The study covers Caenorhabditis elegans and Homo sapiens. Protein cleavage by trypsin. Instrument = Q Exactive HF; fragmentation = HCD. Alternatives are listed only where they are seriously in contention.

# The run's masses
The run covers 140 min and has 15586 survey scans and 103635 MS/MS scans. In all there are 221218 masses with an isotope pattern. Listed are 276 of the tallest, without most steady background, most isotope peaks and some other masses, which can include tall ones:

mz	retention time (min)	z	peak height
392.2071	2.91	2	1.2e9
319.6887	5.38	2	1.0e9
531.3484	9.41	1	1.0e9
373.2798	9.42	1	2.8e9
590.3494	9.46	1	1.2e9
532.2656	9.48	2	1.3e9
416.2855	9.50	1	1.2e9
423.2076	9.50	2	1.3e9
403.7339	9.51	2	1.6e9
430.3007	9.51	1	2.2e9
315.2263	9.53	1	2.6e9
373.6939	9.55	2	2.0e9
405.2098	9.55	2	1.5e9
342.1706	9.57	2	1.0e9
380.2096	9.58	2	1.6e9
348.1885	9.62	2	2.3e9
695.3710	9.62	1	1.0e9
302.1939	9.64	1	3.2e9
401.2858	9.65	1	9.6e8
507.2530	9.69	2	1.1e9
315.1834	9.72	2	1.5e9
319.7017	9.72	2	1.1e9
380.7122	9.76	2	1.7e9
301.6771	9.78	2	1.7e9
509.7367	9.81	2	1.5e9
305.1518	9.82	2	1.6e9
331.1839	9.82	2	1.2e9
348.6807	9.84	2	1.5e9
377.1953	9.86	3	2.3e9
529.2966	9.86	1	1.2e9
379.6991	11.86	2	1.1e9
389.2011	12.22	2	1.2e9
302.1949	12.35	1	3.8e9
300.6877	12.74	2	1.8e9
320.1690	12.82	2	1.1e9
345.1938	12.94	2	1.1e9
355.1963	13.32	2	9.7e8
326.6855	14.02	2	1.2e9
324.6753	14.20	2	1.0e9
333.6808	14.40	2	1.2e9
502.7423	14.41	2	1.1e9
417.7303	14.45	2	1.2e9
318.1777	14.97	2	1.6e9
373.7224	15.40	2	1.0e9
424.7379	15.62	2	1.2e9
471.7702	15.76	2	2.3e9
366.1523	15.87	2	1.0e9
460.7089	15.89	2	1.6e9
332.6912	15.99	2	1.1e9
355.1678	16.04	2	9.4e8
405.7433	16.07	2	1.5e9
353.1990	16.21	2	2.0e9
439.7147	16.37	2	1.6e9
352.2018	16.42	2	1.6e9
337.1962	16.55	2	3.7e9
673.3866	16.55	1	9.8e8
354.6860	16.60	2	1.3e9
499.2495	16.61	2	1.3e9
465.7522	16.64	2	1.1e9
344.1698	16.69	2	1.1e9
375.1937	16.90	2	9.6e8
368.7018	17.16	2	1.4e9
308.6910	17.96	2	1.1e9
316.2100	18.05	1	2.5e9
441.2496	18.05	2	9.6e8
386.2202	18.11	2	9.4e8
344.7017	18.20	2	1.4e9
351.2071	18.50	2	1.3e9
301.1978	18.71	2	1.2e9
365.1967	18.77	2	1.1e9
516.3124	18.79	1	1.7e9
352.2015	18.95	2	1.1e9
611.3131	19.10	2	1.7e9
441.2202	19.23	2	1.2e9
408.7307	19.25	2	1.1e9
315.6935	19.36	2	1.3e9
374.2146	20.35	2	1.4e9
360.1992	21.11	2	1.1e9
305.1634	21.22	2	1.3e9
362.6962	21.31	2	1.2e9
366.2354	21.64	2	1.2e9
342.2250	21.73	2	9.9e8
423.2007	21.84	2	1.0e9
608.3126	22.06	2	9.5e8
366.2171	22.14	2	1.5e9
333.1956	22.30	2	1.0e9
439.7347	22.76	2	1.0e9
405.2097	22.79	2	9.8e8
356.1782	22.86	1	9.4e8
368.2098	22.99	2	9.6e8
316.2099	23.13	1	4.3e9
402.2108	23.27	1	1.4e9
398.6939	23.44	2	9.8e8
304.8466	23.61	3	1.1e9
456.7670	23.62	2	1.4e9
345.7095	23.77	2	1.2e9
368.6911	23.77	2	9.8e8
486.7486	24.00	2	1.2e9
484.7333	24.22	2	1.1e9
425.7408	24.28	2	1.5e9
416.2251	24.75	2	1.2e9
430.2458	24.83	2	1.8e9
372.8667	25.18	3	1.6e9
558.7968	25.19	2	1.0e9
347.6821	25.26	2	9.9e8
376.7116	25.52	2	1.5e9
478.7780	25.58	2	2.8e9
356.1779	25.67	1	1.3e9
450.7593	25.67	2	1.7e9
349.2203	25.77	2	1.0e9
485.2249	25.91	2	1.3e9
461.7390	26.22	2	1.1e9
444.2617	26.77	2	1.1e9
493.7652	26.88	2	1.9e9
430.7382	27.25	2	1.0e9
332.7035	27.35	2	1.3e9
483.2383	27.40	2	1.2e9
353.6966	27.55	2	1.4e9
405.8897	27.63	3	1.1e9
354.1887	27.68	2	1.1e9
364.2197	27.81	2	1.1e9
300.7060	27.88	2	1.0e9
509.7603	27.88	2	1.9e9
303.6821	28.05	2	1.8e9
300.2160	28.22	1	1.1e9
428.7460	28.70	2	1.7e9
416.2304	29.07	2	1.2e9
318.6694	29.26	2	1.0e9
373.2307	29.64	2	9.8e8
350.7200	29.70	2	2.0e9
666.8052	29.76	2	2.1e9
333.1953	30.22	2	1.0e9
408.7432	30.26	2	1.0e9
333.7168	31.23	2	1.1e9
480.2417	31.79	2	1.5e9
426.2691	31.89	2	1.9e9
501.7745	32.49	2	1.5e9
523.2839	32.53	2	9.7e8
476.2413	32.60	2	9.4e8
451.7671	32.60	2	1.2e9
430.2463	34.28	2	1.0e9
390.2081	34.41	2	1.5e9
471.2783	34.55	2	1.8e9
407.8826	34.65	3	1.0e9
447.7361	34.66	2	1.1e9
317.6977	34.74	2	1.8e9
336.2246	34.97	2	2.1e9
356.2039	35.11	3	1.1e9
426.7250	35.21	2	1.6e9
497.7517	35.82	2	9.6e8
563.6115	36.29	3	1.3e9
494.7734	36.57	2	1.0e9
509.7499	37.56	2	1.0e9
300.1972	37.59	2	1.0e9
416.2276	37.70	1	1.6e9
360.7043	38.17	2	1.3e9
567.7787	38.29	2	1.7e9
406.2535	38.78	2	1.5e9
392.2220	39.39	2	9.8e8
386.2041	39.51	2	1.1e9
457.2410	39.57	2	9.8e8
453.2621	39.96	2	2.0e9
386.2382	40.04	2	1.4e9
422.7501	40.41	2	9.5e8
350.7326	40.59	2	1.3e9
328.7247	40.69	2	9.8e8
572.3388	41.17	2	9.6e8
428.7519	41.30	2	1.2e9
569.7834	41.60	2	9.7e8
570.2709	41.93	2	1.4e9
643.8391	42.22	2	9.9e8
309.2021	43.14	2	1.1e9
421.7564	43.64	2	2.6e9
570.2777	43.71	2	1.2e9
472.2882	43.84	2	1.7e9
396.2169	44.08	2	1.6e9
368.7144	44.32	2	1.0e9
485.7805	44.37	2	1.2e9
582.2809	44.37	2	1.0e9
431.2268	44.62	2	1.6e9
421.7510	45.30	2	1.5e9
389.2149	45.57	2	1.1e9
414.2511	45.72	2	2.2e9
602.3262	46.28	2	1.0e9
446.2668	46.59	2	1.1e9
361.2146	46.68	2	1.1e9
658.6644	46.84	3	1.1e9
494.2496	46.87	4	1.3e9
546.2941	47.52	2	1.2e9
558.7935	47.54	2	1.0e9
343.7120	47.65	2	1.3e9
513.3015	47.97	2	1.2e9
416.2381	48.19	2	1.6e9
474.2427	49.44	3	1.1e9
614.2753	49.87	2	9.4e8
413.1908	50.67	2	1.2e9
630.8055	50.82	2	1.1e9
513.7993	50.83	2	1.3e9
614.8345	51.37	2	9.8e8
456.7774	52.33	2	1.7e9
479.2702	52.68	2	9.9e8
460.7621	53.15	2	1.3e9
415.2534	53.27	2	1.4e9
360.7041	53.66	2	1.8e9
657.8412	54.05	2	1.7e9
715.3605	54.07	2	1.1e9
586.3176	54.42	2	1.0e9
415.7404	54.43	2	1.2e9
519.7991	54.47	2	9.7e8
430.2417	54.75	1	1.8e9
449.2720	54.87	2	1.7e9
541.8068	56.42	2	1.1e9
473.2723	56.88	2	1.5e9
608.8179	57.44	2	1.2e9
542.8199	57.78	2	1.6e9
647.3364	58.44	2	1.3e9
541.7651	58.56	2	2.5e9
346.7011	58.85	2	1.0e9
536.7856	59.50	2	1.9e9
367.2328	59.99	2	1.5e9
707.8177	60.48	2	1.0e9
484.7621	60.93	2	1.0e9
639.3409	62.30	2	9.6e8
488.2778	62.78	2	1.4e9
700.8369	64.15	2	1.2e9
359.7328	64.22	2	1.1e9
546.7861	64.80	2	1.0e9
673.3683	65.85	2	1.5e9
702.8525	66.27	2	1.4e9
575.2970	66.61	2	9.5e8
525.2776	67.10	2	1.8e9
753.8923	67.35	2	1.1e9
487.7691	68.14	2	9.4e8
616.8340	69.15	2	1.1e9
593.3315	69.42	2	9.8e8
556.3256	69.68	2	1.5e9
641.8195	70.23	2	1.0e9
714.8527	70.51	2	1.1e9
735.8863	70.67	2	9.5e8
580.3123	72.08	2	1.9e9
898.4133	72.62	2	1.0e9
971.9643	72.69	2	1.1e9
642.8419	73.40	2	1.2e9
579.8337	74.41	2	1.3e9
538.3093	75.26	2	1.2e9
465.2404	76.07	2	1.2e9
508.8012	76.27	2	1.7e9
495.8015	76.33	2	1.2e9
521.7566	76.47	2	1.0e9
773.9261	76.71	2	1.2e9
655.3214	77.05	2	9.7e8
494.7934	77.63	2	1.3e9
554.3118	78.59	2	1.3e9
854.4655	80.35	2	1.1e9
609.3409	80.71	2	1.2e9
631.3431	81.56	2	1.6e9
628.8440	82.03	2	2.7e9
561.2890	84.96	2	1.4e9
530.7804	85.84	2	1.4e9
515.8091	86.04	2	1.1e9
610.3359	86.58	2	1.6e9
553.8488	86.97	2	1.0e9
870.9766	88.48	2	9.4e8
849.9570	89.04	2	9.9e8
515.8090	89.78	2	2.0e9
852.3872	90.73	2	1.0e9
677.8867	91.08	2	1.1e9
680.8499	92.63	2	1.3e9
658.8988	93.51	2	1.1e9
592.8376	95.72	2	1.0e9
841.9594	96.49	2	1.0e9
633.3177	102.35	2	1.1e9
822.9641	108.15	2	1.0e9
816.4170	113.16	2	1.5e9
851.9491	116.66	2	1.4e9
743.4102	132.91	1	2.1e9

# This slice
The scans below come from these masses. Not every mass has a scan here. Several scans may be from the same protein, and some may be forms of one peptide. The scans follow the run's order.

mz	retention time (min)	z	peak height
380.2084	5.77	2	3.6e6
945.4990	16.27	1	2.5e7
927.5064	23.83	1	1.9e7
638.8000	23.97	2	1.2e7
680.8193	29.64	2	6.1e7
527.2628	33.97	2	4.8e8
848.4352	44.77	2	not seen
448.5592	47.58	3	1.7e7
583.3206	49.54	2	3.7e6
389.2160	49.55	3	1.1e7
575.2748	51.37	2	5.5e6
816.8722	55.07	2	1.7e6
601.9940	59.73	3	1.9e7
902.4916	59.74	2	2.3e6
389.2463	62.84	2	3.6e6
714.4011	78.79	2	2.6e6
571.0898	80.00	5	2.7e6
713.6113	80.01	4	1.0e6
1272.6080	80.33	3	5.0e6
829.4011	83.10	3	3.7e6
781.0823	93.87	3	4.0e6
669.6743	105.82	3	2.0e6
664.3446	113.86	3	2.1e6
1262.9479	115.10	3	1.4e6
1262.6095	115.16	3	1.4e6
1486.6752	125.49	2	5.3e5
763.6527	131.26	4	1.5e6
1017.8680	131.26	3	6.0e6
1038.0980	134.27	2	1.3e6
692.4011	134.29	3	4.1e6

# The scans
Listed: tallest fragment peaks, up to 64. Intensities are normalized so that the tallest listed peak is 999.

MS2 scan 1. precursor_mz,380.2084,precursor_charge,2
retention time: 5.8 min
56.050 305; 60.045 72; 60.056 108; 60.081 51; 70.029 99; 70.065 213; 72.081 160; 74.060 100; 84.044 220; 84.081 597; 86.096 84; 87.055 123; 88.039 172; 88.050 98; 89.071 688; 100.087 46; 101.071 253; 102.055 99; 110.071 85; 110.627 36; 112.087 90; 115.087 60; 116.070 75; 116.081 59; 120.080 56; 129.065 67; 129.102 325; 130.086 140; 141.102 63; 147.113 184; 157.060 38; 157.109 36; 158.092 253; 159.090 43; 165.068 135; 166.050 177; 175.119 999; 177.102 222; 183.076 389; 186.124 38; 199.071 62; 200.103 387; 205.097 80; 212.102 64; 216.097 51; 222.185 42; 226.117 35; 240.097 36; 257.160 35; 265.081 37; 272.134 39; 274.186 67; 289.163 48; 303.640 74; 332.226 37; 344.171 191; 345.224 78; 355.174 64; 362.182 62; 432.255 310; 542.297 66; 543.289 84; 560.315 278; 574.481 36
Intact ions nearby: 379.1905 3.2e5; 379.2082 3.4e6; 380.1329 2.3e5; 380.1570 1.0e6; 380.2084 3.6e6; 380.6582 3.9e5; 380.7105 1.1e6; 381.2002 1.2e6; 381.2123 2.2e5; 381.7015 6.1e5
Annotation:
y1 175.12
y2 274.19
y3 345.22
y4 432.26
y5 560.32
b2 200.10
y1-H2O 157.11
y1-NH3 158.09
y2-NH3 257.16
y5-NH3 543.29
b2-NH3 183.08
imm(S) 60.05
imm(V) 72.08
imm(Q-NH3) 84.04
imm(Q) 101.07
imm(R-NH3) 112.09
Interpretation: AQQSAVR
Confidence in the match: secure

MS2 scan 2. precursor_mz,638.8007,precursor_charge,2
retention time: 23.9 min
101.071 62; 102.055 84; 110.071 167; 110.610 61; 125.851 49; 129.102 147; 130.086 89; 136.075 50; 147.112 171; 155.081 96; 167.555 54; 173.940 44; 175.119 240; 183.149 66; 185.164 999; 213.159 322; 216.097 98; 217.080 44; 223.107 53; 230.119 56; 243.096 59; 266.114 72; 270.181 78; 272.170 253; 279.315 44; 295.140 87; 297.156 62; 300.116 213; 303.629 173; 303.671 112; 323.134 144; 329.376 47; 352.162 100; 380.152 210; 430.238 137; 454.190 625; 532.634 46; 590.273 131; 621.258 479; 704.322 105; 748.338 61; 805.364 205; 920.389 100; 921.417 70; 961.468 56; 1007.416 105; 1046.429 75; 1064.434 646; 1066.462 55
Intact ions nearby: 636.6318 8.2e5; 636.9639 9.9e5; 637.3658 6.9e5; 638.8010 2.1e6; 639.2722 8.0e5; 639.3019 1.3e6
Annotation:
y1 175.12
y2 272.17
y4 430.24
y5 590.27
y6 704.32
y7 805.36
y8 920.39
y9 1007.42
y10 1064.43
b2 213.16
b3 270.18
y10-H2O 1046.43
a2 185.16
internal-TN 216.10
internal-DT 217.08
Interpretation: VLGSDTNC[+57.0215]SAPR
Confidence in the match: secure

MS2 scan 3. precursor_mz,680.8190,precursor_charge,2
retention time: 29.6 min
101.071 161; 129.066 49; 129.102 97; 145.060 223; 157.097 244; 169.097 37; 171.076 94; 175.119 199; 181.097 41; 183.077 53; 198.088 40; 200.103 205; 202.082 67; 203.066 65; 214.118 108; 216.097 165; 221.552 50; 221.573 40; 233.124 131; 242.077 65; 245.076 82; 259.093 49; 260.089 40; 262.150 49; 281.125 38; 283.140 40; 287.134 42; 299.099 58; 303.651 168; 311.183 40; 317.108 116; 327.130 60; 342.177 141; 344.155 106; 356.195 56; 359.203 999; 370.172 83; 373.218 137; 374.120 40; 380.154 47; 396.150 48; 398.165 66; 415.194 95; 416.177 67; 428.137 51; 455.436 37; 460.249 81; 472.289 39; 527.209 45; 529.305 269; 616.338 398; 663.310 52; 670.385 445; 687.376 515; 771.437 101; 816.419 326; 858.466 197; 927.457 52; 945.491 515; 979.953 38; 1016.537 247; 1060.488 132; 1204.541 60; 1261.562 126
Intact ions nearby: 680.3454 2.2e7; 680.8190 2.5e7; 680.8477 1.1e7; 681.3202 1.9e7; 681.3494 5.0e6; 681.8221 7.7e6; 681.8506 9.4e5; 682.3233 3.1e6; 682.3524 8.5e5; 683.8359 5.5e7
Annotation:
y1 175.12
y2 262.15
y3 359.20
y4 472.29
y5 529.31
y6 616.34
y7 687.38
y8 816.42
y10 1060.49
y12 1204.54
y13 1261.56
b2 157.10
b3 214.12
b5 416.18
y3-NH3 342.18
y9-H2O 927.46
b4-H2O 283.14
b5-H2O 398.17
b6-H2O 527.21
a2 129.10
internal-GS 145.06
internal-ASG-H2O 198.09
internal-GGS 202.08
internal-SD 203.07
internal-ASG 216.10
internal-GSD-H2O 242.08
internal-DE 245.08
internal-EE 259.09
internal-GSD 260.09
internal-GGSD 317.11
internal-DEE 374.12
Interpretation: VGGSDEEASGIPSR
Confidence in the match: secure

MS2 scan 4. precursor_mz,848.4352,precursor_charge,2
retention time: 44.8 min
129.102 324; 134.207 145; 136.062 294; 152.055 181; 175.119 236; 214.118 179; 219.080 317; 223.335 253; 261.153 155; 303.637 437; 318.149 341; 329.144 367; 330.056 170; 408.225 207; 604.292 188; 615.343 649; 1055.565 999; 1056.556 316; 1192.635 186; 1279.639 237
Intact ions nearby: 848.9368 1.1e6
Annotation:
y1 175.12
y9 1055.57
b2 219.08
b3 318.15
Interpretation: SMVVSHPHLVAEAYR
Confidence in the match: probable

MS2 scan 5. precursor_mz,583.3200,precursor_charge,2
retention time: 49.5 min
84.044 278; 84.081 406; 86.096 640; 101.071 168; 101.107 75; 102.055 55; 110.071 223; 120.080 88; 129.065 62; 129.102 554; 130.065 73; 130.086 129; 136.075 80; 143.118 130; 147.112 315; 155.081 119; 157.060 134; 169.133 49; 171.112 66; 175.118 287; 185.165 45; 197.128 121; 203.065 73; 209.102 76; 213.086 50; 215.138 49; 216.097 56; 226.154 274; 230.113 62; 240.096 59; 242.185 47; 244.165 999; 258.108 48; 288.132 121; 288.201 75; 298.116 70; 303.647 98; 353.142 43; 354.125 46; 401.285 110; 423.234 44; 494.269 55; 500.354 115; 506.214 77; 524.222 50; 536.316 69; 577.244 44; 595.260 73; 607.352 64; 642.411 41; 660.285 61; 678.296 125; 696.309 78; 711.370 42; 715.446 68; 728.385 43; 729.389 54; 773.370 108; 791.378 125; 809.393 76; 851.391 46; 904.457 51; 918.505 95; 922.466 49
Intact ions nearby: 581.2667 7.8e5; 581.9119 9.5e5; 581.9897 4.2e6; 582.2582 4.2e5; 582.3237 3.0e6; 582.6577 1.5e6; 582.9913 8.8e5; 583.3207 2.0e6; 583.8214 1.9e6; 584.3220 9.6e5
Annotation:
y1 147.11
y2 244.17
y6 642.41
b4 524.22
b5 595.26
b6 696.31
b7 809.39
b8 922.47
y1-H2O 129.10
y1-NH3 130.09
y2-H2O 226.15
b2-H2O 298.12
b4-H2O 506.21
b5-H2O 577.24
b6-H2O 678.30
b7-H2O 791.38
b8-H2O 904.46
a1 102.06
a2 288.13
internal-TI-H2O 197.13
internal-AH 209.10
internal-TI 215.14
internal-HATI 423.23
imm(E-H2O) 84.04
imm(K-NH3) 84.08
imm(L/I) 86.10
imm(K) 101.11
imm(H) 110.07
Interpretation: EWAHATIIPK
Confidence in the match: secure

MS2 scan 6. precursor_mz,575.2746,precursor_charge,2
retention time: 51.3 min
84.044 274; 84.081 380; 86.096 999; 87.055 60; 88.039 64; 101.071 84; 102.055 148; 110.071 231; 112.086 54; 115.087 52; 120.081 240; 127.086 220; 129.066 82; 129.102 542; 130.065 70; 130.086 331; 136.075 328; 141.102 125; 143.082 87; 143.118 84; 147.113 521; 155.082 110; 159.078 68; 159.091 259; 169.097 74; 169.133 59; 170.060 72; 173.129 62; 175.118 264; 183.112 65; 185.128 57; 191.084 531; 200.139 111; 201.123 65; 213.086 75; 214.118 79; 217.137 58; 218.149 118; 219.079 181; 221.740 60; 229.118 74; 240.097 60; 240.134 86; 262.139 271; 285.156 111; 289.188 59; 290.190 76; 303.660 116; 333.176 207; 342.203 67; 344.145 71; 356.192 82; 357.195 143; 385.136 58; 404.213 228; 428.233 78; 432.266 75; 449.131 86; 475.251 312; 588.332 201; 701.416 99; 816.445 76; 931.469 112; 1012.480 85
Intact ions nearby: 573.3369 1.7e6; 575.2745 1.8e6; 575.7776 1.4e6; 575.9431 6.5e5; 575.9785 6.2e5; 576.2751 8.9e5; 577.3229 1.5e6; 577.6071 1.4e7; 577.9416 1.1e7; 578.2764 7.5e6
Annotation:
y1 147.11
y2 262.14
y3 333.18
y4 404.21
y5 475.25
y6 588.33
y7 701.42
y8 816.45
y9 931.47
b2 219.08
b4 449.13
y1-H2O 129.10
y1-NH3 130.09
y7-H2O++ 342.20
b2-CH4SO 155.08
b4-CH4SO 385.14
a2 191.08
internal-AA-CO 115.09
internal-AA 143.08
internal-LA 185.13
internal-DL-CO 201.12
internal-AAA 214.12
internal-DL 229.12
internal-DDL 344.15
imm(K-NH3) 84.08
imm(L/I) 86.10
imm(D) 88.04
Interpretation: M[+15.9949]ADDLLAAADK
Confidence in the match: secure

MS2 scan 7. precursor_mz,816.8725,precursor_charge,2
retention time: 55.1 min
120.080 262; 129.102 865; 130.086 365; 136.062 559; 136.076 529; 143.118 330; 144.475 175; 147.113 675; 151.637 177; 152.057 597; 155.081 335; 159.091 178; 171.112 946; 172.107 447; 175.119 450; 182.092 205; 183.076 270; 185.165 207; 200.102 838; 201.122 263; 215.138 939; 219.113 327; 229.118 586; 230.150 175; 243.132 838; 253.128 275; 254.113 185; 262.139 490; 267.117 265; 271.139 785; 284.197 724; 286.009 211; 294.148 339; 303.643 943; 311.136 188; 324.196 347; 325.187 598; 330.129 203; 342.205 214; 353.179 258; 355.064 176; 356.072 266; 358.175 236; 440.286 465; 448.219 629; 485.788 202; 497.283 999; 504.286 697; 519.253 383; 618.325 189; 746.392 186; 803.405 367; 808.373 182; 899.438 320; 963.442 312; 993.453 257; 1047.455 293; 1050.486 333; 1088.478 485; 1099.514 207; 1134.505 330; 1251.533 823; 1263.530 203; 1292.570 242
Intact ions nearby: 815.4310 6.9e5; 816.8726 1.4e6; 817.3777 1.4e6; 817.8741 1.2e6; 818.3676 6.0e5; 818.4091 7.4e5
Annotation:
y1 147.11
y2 262.14
y3 448.22
y4 519.25
y9 1047.46
y10 1134.51
y11 1263.53
b2 200.10
b3 271.14
y1-H2O 129.10
y1-NH3 130.09
b2-H2O 182.09
b2-NH3 183.08
b3-H2O 253.13
b3-NH3 254.11
b4-NH3 353.18
a2 172.11
precursor-NH3++ 808.37
imm(W) 159.09
Interpretation: QAAVESGNGNWAWDK
Confidence in the match: secure

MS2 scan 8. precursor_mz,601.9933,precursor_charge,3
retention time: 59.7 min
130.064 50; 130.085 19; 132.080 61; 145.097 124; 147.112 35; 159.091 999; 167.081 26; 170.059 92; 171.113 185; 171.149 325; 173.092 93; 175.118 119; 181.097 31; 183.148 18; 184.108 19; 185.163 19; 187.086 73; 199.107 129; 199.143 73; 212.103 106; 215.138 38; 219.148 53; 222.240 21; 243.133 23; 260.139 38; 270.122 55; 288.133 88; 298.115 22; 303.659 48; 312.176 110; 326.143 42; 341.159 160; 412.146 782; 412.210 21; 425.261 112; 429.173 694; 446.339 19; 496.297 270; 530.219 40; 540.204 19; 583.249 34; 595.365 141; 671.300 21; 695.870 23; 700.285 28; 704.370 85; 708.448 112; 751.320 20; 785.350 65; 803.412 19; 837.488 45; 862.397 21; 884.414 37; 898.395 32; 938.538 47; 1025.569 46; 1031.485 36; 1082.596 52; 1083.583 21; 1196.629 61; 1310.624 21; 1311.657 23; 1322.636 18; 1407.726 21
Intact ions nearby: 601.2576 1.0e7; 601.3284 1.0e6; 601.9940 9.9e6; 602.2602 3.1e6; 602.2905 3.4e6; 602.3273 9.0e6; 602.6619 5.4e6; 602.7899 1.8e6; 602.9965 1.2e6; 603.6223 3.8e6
Annotation:
y1 175.12
y2 312.18
y3 425.26
y4 496.30
y5 595.37
y6 708.45
y7 837.49
y8 938.54
y9 1025.57
y10 1082.60
y11 1196.63
y13 1407.73
y13++ 704.37
y15++ 803.41
b2 199.14
a2 171.15
internal-PNN 326.14
Interpretation: VVPTPNNGSTELVALHR
Confidence in the match: secure

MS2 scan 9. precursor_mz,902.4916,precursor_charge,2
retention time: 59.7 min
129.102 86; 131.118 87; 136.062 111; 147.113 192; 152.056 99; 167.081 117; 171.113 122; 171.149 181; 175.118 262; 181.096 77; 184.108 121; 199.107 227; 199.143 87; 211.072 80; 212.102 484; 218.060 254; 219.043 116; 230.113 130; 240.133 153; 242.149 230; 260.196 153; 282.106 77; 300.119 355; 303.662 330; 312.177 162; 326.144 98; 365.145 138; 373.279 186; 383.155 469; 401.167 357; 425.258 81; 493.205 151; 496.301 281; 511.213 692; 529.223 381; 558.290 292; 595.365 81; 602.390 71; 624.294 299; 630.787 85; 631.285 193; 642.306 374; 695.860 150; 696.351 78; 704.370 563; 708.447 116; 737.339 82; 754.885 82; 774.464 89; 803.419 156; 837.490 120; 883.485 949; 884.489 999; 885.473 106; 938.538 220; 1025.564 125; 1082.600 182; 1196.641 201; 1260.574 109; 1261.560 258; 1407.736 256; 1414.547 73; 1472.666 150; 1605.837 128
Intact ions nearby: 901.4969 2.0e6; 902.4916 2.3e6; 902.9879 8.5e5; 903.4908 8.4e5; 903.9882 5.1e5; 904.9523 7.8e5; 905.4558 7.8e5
The same neutral mass as scan 8, at another charge and at about the same time. Shared peaks include that scan's y7, y8, y9, y10, y11, y13, y13++ and y15++.
Annotation:
y1 175.12
y2 312.18
y3 425.26
y4 496.30
y5 595.37
y6 708.45
y7 837.49
y8 938.54
y9 1025.56
y10 1082.60
y11 1196.64
y13 1407.74
y13++ 704.37
y14++ 754.89
y15 1605.84
y15++ 803.42
b2 199.14
y13-NH3++ 695.86
a2 171.15
internal-PNN 326.14
Interpretation: VVPTPNNGSTELVALHR
Confidence in the match: secure

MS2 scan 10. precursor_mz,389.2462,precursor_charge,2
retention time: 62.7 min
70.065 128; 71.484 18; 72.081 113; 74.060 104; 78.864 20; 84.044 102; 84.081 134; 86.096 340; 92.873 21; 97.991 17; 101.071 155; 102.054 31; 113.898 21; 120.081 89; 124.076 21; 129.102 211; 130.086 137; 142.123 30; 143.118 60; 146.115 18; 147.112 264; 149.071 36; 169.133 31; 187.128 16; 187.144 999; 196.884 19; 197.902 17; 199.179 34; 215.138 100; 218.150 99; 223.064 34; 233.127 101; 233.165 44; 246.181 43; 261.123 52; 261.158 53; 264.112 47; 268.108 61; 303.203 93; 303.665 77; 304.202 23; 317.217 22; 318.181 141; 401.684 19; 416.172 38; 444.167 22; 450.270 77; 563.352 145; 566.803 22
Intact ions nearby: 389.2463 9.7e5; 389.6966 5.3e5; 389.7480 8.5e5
Annotation:
y1 147.11
y2 246.18
y3 303.20
y4 450.27
y5 563.35
b2 215.14
y1-H2O 129.10
y1-NH3 130.09
a1 74.06
a2 187.14
internal-LF-CO 233.17
internal-LF 261.16
internal-LFG 318.18
imm(V) 72.08
imm(K-NH3) 84.08
imm(L/I) 86.10
imm(F) 120.08
Interpretation: TILFGVK
Confidence in the match: secure

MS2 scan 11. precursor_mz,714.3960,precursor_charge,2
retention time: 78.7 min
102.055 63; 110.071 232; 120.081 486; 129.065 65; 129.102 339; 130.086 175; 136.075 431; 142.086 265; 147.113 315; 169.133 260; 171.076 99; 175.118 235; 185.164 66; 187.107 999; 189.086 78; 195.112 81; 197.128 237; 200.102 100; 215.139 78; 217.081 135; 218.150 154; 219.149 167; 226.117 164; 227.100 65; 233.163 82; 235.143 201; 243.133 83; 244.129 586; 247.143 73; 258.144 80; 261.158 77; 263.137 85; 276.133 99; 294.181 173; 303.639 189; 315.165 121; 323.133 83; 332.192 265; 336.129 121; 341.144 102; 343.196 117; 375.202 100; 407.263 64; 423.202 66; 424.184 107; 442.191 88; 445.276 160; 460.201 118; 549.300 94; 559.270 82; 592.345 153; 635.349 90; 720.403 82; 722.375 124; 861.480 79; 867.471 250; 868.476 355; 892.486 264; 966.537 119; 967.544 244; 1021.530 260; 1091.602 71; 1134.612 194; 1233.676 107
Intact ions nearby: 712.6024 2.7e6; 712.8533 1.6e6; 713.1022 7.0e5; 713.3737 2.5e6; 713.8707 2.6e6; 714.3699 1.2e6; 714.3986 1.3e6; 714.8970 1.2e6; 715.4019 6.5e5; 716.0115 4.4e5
Annotation:
y1 175.12
y5 635.35
y6 722.38
y8 892.49
y9 1021.53
y10 1134.61
y11 1233.68
b2 195.11
b3 294.18
b4 407.26
imm(E) 102.06
imm(Y) 136.08
Interpretation: PPVIEGLSPTVYR
Confidence in the match: secure

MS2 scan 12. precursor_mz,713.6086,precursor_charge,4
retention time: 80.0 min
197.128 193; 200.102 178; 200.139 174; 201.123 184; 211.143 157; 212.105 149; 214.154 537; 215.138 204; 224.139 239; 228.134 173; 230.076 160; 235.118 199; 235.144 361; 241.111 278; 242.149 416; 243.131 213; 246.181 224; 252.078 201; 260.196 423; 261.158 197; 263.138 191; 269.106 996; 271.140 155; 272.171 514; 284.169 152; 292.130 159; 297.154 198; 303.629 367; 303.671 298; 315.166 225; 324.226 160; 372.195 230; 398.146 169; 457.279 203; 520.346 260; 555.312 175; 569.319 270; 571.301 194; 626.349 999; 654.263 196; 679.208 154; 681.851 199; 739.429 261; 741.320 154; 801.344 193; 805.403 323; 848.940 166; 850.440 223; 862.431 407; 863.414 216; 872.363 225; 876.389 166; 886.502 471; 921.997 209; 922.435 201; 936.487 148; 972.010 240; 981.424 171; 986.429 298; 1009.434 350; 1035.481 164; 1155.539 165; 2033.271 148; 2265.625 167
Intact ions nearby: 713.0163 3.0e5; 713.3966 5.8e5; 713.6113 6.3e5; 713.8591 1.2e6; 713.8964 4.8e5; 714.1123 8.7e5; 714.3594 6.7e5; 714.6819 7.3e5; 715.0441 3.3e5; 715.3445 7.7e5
Annotation:
y2 246.18
y5 571.30
y7 805.40
y8 862.43
y17++ 922.00
b2 269.11
b3 398.15
b5 654.26
b6 801.34
b7 872.36
b8 1009.43
a2 241.11
internal-SFG 292.13
internal-LNS-H2O 297.15
internal-LNS 315.17
internal-PLL 324.23
internal-PPLLV 520.35
Interpretation: MHEQQFAHPPLLVLNSFGPHGMHVK
Confidence in the match: probable

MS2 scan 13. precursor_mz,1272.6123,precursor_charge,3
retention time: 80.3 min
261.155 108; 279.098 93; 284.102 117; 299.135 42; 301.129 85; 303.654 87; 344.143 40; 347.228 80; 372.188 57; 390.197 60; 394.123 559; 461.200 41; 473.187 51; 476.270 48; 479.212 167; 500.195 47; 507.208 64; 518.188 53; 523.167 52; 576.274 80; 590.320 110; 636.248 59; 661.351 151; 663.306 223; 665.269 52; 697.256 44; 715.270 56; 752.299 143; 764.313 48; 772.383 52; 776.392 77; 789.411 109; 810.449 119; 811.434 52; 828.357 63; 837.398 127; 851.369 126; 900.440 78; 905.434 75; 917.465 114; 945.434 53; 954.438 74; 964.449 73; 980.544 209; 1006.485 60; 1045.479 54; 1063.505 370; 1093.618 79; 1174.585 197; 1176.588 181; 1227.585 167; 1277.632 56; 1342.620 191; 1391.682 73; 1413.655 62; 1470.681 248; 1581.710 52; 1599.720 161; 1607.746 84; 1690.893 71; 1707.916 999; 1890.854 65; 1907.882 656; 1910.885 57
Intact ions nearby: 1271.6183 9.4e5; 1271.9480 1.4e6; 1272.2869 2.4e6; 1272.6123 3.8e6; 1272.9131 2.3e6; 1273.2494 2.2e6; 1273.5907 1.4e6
Annotation: nothing assigned
Interpretation: unidentified

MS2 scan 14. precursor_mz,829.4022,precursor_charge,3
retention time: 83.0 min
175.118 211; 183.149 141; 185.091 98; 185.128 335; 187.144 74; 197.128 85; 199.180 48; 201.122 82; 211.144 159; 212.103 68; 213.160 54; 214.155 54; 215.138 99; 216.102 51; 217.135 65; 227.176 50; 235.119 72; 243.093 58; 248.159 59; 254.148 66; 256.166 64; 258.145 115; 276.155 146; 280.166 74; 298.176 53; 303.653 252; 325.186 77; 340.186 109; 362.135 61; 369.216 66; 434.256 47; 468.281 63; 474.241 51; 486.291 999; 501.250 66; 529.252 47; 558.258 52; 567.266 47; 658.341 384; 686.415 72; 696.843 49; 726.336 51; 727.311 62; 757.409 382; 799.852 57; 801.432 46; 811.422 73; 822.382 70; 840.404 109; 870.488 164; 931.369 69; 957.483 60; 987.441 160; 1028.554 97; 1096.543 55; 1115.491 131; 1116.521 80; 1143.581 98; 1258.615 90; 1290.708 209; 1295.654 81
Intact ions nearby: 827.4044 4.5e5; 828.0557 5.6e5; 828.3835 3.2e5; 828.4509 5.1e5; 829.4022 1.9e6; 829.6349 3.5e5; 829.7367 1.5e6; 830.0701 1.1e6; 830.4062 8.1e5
Annotation:
y2 276.16
y4 486.29
y6 658.34
y7 757.41
y8 870.49
y10 1028.55
y11 1143.58
y12 1258.62
b2 185.13
b3 256.17
b7 727.31
b8 840.40
b9 987.44
b10 1115.49
b10++ 558.26
y2-H2O 258.15
y4-H2O 468.28
b4-H2O 325.19
b8-H2O 822.38
b15-H2O++ 799.85
internal-PL-CO 183.15
internal-TL-CO 187.14
internal-TL-H2O 197.13
internal-SL 201.12
internal-PL 211.14
internal-LV 213.16
internal-TL 215.14
internal-PLE 340.19
Interpretation: ALASC[+57.0215]HSLM[+15.9949]QLDDGTLVGDPLEK
Confidence in the match: secure

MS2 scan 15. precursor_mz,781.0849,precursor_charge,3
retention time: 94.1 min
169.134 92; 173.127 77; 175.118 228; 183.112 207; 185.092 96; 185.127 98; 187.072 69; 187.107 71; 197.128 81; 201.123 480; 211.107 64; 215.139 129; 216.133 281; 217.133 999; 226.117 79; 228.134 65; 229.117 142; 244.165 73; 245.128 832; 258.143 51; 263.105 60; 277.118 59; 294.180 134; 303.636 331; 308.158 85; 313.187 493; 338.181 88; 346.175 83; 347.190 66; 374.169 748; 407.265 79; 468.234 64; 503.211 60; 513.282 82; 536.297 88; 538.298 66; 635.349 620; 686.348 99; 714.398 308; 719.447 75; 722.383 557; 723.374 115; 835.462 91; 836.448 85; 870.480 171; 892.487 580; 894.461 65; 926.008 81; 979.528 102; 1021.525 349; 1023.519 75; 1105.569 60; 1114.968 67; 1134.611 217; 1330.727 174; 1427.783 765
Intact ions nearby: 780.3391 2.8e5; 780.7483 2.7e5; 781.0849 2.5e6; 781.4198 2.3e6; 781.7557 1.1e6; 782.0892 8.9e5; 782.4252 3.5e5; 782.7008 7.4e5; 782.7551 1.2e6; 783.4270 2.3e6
Relative to scan 11, this peptide measures about 913.46 Da heavier. Shared peaks include scan 11's y1, y5, y6, y8, y9 and y10.
Annotation:
y1 175.12
y2 338.18
y4 538.30
y5 635.35
y6 722.38
y7 835.46
y8 892.49
y9 1021.53
y10 1134.61
y12 1330.73
y13 1427.78
y13++ 714.40
y16++ 870.48
b2 229.12
y17-H2O++ 926.01
b2-H2O 211.11
b3-H2O 308.16
a2 201.12
internal-VP-CO 169.13
internal-PS 185.09
internal-EG 187.07
internal-VP 197.13
internal-SK 216.13
internal-PF-CO 217.13
internal-PF 245.13
internal-GLS 258.14
internal-FE 277.12
internal-PPV 294.18
internal-PSK 313.19
internal-PFE 374.17
internal-PPVI 407.27
internal-PFEPSK 686.35
Interpretation: EVPFEPSKPPVIEGLSPTVYR
Confidence in the match: secure

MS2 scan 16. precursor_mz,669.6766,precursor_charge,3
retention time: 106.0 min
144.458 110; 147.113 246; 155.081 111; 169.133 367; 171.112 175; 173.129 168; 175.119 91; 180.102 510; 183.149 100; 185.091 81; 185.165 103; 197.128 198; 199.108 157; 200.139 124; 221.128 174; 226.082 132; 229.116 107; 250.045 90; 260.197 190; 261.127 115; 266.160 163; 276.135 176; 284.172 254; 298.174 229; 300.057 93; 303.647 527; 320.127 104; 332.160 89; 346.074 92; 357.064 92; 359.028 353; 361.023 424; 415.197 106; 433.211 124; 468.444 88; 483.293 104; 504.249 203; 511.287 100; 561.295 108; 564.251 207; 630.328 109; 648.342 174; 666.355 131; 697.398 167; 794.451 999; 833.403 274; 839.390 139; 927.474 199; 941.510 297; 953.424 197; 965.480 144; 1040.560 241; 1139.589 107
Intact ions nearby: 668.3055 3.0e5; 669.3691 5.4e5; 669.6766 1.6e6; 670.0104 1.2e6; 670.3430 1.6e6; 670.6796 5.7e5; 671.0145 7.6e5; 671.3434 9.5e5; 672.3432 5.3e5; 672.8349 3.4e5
Annotation:
y1 147.11
y2 284.17
y6 697.40
y7 794.45
b2 261.13
b3 332.16
b4 433.21
b5 564.25
b8 953.42
y2-H2O 266.16
b2-CH4SO 197.13
b4-H2O 415.20
precursor-CH4SO+++ 648.34
internal-PSI 298.17
internal-M[+15.9949]AT 320.13
internal-PSINV 511.29
Interpretation: LM[+15.9949]ATMFQNLFPSINVHK
Confidence in the match: secure

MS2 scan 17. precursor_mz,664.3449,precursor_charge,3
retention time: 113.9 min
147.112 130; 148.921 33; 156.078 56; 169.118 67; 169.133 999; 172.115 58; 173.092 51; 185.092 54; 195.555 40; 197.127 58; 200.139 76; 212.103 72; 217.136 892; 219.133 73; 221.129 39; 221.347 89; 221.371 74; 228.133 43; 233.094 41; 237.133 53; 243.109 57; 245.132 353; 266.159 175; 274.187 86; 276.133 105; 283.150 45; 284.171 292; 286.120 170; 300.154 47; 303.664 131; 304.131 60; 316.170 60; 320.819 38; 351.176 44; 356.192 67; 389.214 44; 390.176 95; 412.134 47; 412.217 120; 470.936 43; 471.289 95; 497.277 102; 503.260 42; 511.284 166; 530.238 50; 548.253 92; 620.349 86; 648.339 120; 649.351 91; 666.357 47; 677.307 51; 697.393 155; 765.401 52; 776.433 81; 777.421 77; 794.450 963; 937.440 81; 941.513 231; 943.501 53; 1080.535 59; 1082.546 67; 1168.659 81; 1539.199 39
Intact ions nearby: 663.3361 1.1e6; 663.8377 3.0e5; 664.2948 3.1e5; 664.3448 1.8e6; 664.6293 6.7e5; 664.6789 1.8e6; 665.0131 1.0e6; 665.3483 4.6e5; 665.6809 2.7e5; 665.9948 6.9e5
Relative to scan 16, this peptide measures about 16.00 Da lighter. Recurring here: scan 16's y1, y2, y6 and y7. Moved by the same mass: scan 16's b2 to 245.13, b3 to 316.17, b5 to 548.25, b8 to 937.44.
Annotation:
y1 147.11
y2 284.17
y4 497.28
y6 697.39
y7 794.45
y8 941.51
y10 1168.66
b2 245.13
b3 316.17
b5 548.25
b8 937.44
y2-H2O 266.16
y7-H2O 776.43
y7-NH3 777.42
y7-NH3++ 389.21
b5-H2O 530.24
b6-H2O 677.31
a2 217.14
internal-AT 173.09
internal-PS 185.09
internal-NL-CO 200.14
internal-NL 228.13
internal-TM 233.09
internal-VH 237.13
internal-QN 243.11
internal-FQ 276.13
internal-MAT-H2O 286.12
internal-MAT 304.13
internal-NVH 351.18
internal-QNL 356.19
internal-FQN 390.18
internal-PSIN 412.22
internal-FQNL 503.26
internal-PSINV 511.28
Interpretation: LMATMFQNLFPSINVHK
Confidence in the match: secure

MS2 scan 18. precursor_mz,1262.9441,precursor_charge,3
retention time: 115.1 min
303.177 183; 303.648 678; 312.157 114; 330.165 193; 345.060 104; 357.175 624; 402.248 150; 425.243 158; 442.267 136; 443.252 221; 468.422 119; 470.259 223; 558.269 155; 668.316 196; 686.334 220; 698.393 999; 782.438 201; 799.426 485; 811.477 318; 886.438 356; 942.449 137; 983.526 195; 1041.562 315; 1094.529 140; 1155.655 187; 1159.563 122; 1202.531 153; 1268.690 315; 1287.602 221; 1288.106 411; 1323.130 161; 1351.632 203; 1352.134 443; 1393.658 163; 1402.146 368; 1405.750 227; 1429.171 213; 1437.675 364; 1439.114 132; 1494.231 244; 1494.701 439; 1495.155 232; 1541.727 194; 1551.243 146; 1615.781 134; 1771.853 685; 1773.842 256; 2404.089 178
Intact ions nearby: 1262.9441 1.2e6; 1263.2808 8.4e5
Annotation: nothing assigned
Interpretation: no confident match

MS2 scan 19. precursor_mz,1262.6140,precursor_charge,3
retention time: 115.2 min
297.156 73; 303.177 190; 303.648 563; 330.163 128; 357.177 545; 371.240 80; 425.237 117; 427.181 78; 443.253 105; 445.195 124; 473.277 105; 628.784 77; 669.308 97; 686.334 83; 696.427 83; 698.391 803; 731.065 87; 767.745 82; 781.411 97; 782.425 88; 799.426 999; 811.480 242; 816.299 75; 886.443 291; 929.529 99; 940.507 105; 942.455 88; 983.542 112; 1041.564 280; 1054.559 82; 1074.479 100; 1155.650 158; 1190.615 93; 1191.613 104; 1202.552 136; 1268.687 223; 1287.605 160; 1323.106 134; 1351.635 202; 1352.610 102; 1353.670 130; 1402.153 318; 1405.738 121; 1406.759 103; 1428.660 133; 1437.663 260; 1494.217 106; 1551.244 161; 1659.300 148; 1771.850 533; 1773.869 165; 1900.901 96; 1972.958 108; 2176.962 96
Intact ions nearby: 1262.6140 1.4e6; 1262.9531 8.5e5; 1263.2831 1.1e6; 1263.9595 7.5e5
Annotation:
y3 303.18
y5 473.28
y7 698.39
y8 811.48
y9 940.51
y10 1041.56
y12 1268.69
y13 1405.74
y17 1771.85
y17++ 886.44
y18 1900.90
y23++ 1202.55
y25++ 1287.61
y26++ 1323.11
y27++ 1351.64
y28++ 1402.15
y29++ 1437.66
y30++ 1494.22
b3 357.18
b6 686.33
b7 799.43
b9 983.54
y18-NH3++ 942.46
y29-H2O++ 1428.66
b6-NH3 669.31
b7-H2O 781.41
internal-PQA 297.16
internal-ISE 330.16
internal-EAEP 427.18
Interpretation: LQDISELLATGAGLSESEAEPD[-18.0106]GDHNITELPQAVAGR
Confidence in the match: uncertain
Runners-up: LQDISELLATGAGLSESEAEPDGD[-18.0106]HNITELPQAVAGR (uncertain)

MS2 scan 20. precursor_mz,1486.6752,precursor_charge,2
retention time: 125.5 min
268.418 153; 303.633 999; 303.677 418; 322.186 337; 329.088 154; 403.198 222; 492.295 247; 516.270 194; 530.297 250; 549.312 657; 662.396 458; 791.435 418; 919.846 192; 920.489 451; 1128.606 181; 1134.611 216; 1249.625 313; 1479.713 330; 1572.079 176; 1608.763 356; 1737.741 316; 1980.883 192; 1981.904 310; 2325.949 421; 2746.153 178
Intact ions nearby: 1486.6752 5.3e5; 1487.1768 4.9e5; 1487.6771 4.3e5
Annotation:
y2 322.19
y4 492.30
y5 549.31
y6 662.40
y7 791.44
y8 920.49
y10 1134.61
y11 1249.63
y13 1479.71
y14 1608.76
y17 1980.88
y20 2325.95
y24 2746.15
b5-H2O 530.30
Interpretation: LIYGTVTEDNEEEDDDTLEELGGLFR
Confidence in the match: secure

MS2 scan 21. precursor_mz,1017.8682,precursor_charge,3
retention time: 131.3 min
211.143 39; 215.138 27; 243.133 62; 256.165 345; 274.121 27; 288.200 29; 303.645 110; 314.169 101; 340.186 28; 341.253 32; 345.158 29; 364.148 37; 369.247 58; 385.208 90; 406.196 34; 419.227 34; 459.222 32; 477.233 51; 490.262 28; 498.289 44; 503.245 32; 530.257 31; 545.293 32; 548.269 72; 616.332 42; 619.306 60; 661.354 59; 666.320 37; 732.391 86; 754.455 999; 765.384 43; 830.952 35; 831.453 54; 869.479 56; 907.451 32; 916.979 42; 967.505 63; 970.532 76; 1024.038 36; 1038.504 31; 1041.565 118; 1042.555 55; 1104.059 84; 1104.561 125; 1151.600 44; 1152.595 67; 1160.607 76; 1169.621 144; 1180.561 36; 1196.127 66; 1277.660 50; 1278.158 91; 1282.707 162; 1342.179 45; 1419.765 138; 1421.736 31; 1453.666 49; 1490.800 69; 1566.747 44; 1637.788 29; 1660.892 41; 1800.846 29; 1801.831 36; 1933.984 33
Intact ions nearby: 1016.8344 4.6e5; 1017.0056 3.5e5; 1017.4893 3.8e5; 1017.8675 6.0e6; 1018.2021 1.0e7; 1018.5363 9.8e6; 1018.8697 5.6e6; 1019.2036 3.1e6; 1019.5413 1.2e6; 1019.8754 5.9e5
Annotation:
y2 288.20
y6 754.46
y7 869.48
y8 970.53
y9 1041.57
y10 1169.62
y11 1282.71
y12 1419.77
y13 1490.80
y15 1660.89
y15++ 830.95
y17++ 916.98
y18 1933.98
y18++ 967.51
y19++ 1024.04
y20++ 1104.06
y21++ 1160.61
y22++ 1196.13
y23++ 1277.66
y24++ 1342.18
b3 256.17
b4 369.25
b5 498.29
b6 661.35
b7 732.39
y10-H2O 1151.60
y10-NH3 1152.60
a4 341.25
internal-LT 215.14
internal-LE 243.13
internal-LC[+57.0215] 274.12
internal-ALE 314.17
internal-ALC[+57.0215] 345.16
internal-EYA 364.15
internal-LEY 406.20
internal-ALEY 477.23
y15++ isotope 831.45
y20++ isotope 1104.56
y23++ isotope 1278.16
Interpretation: ALALEYALC[+57.0215]LTGDGLAHLQATDPQQLLR
Confidence in the match: secure

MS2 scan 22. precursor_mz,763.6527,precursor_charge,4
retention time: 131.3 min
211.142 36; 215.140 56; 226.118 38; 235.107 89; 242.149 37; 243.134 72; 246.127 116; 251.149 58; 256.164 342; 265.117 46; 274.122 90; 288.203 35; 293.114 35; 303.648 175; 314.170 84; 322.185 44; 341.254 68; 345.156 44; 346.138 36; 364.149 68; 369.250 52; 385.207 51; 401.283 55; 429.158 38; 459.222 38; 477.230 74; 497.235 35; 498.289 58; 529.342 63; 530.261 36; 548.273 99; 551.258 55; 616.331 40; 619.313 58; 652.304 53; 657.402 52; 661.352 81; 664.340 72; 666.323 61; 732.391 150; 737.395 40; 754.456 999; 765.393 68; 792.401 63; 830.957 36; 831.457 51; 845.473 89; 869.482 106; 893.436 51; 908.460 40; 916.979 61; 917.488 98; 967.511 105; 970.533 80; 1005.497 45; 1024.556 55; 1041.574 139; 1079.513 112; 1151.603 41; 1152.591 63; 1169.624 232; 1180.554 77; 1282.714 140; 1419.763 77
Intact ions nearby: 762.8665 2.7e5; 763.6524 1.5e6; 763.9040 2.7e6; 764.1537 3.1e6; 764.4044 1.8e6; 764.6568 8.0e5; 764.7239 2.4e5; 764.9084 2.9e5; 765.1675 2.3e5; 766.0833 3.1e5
The same neutral mass as scan 21, in a different charge state and at about the same time. The peaks in common include that scan's y8, y9, y10, y11, y12, y15++, y17++ and y18++.
Annotation:
y2 288.20
y3 401.28
y4 529.34
y5 657.40
y6 754.46
y7 869.48
y8 970.53
y9 1041.57
y10 1169.62
y11 1282.71
y12 1419.76
y15++ 830.96
y17++ 916.98
y18++ 967.51
b3 256.16
b4 369.25
b5 498.29
b6 661.35
b7 732.39
b8 845.47
b9 1005.50
y9-NH3 1024.56
y10-H2O 1151.60
y10-NH3 1152.59
y13-NH3++ 737.40
y17-NH3++ 908.46
a4 341.25
internal-LT 215.14
internal-PQ 226.12
internal-YA 235.11
internal-LQ 242.15
internal-LE 243.13
internal-LC[+57.0215]-CO 246.13
internal-HL 251.15
internal-EY-CO 265.12
internal-LC[+57.0215] 274.12
internal-EY 293.11
internal-ALE 314.17
internal-LAH 322.19
internal-ALC[+57.0215] 345.16
internal-EYA-H2O 346.14
internal-EYA 364.15
internal-ALEY 477.23
y15++ isotope 831.46
y17++ isotope 917.49
Interpretation: ALALEYALC[+57.0215]LTGDGLAHLQATDPQQLLR
Confidence in the match: secure

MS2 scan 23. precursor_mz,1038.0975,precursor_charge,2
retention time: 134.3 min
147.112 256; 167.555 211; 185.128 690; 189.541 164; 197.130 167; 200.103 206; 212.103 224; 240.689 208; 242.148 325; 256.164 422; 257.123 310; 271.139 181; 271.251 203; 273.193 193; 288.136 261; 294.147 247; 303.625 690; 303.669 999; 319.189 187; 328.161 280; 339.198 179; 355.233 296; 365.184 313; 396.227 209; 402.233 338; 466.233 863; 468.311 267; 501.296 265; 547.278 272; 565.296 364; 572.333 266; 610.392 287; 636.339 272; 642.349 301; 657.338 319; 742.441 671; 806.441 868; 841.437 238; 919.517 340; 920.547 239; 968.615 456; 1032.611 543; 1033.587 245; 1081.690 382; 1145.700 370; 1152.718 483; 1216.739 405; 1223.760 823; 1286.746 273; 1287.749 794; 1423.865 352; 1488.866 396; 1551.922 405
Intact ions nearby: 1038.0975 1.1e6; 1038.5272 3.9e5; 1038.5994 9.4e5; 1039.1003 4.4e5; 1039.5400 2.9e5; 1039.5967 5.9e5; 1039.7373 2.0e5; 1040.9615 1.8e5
Annotation:
y1 147.11
y2 294.15
y3 365.18
y4 466.23
y5 565.30
y6 636.34
y8 806.44
y9 919.52
y10 1032.61
y11 1145.70
y12 1216.74
y13 1287.75
b2 185.13
b3 256.16
y4-CH4SO 402.23
y8-CH4SO 742.44
y10-CH4SO 968.62
y11-CH4SO 1081.69
y13-CH4SO 1223.76
internal-VAA 242.15
internal-AQG 257.12
internal-AAQ 271.14
internal-AAQG 328.16
internal-VAAI 355.23
Interpretation: IAAQGFTVAAILLGLAVTAM[+15.9949]K
Confidence in the match: secure

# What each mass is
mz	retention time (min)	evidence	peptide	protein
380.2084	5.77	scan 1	AQQSAVR	PPAN
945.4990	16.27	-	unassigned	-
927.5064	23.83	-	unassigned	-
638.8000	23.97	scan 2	VLGSDTNC[+57.0215]SAPR	PNMA3
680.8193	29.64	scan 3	VGGSDEEASGIPSR	PPAN
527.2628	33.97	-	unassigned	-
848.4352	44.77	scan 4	SMVVSHPHLVAEAYR	SPOP
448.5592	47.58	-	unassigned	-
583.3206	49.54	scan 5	EWAHATIIPK	PPP2R1A
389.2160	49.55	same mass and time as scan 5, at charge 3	EWAHATIIPK	PPP2R1A
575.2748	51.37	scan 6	M[+15.9949]ADDLLAAADK	SPOP
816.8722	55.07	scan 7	QAAVESGNGNWAWDK	PNMA3
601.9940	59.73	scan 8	VVPTPNNGSTELVALHR	ATP13A1
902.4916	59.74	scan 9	VVPTPNNGSTELVALHR	ATP13A1
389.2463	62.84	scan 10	TILFGVK	ATP13A1
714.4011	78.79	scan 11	PPVIEGLSPTVYR	HIGD2A
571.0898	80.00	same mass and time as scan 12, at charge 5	MHEQQFAHPPLLVLNSFGPHGMHVK	PPAN
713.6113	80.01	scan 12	MHEQQFAHPPLLVLNSFGPHGMHVK	PPAN
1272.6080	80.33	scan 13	unassigned	-
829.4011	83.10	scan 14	ALASC[+57.0215]HSLM[+15.9949]QLDDGTLVGDPLEK	ATP13A1
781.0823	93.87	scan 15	EVPFEPSKPPVIEGLSPTVYR	HIGD2A
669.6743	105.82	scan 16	LM[+15.9949]ATMFQNLFPSINVHK	PPAN
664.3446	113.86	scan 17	LMATMFQNLFPSINVHK	PPAN
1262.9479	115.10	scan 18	unassigned	-
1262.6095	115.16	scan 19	LQDISELLATGAGLSESEAEPD[-18.0106]GDHNITELPQAVAGR (site uncertain)	PPAN
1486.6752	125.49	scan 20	LIYGTVTEDNEEEDDDTLEELGGLFR	BMS1
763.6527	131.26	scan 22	ALALEYALC[+57.0215]LTGDGLAHLQATDPQQLLR	ATP13A1
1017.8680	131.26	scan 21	ALALEYALC[+57.0215]LTGDGLAHLQATDPQQLLR	ATP13A1
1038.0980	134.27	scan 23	IAAQGFTVAAILLGLAVTAM[+15.9949]K	HIGD2A
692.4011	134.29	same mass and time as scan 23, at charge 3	IAAQGFTVAAILLGLAVTAM[+15.9949]K	HIGD2A

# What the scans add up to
- Scans 1, 3, 12, 16, 17 and 19: 5 peptides of Suppressor of SWI4 1 homolog (PPAN, Q9NQ55, Homo sapiens). These scans cover residues 130-171, 224-260, 265-271 and 356-369 of its 473 residues.
- Scans 2 and 7: 2 peptides of Paraneoplastic antigen Ma3 (PNMA3, Q9UL41, Homo sapiens). These scans cover residues 123-134 and 441-455 of its 463 residues.
- Scans 4 and 6: 2 peptides of Speckle-type POZ protein (SPOP, O43791, Homo sapiens). These scans cover residues 269-279 and 340-354 of its 374 residues.
- Scans 8, 9, 10, 14, 21 and 22: 4 peptides of Endoplasmic reticulum transmembrane helix translocase (ATP13A1, Q9HD20, Homo sapiens). These scans cover residues 144-160, 429-435, 570-592 and 802-829 of its 1204 residues.
- Scans 11, 15 and 23: 3 peptides of HIG1 domain family member 2A, mitochondrial (HIGD2A, Q9BW72, Homo sapiens). These scans cover residues 10-30 and 83-103 of its 106 residues.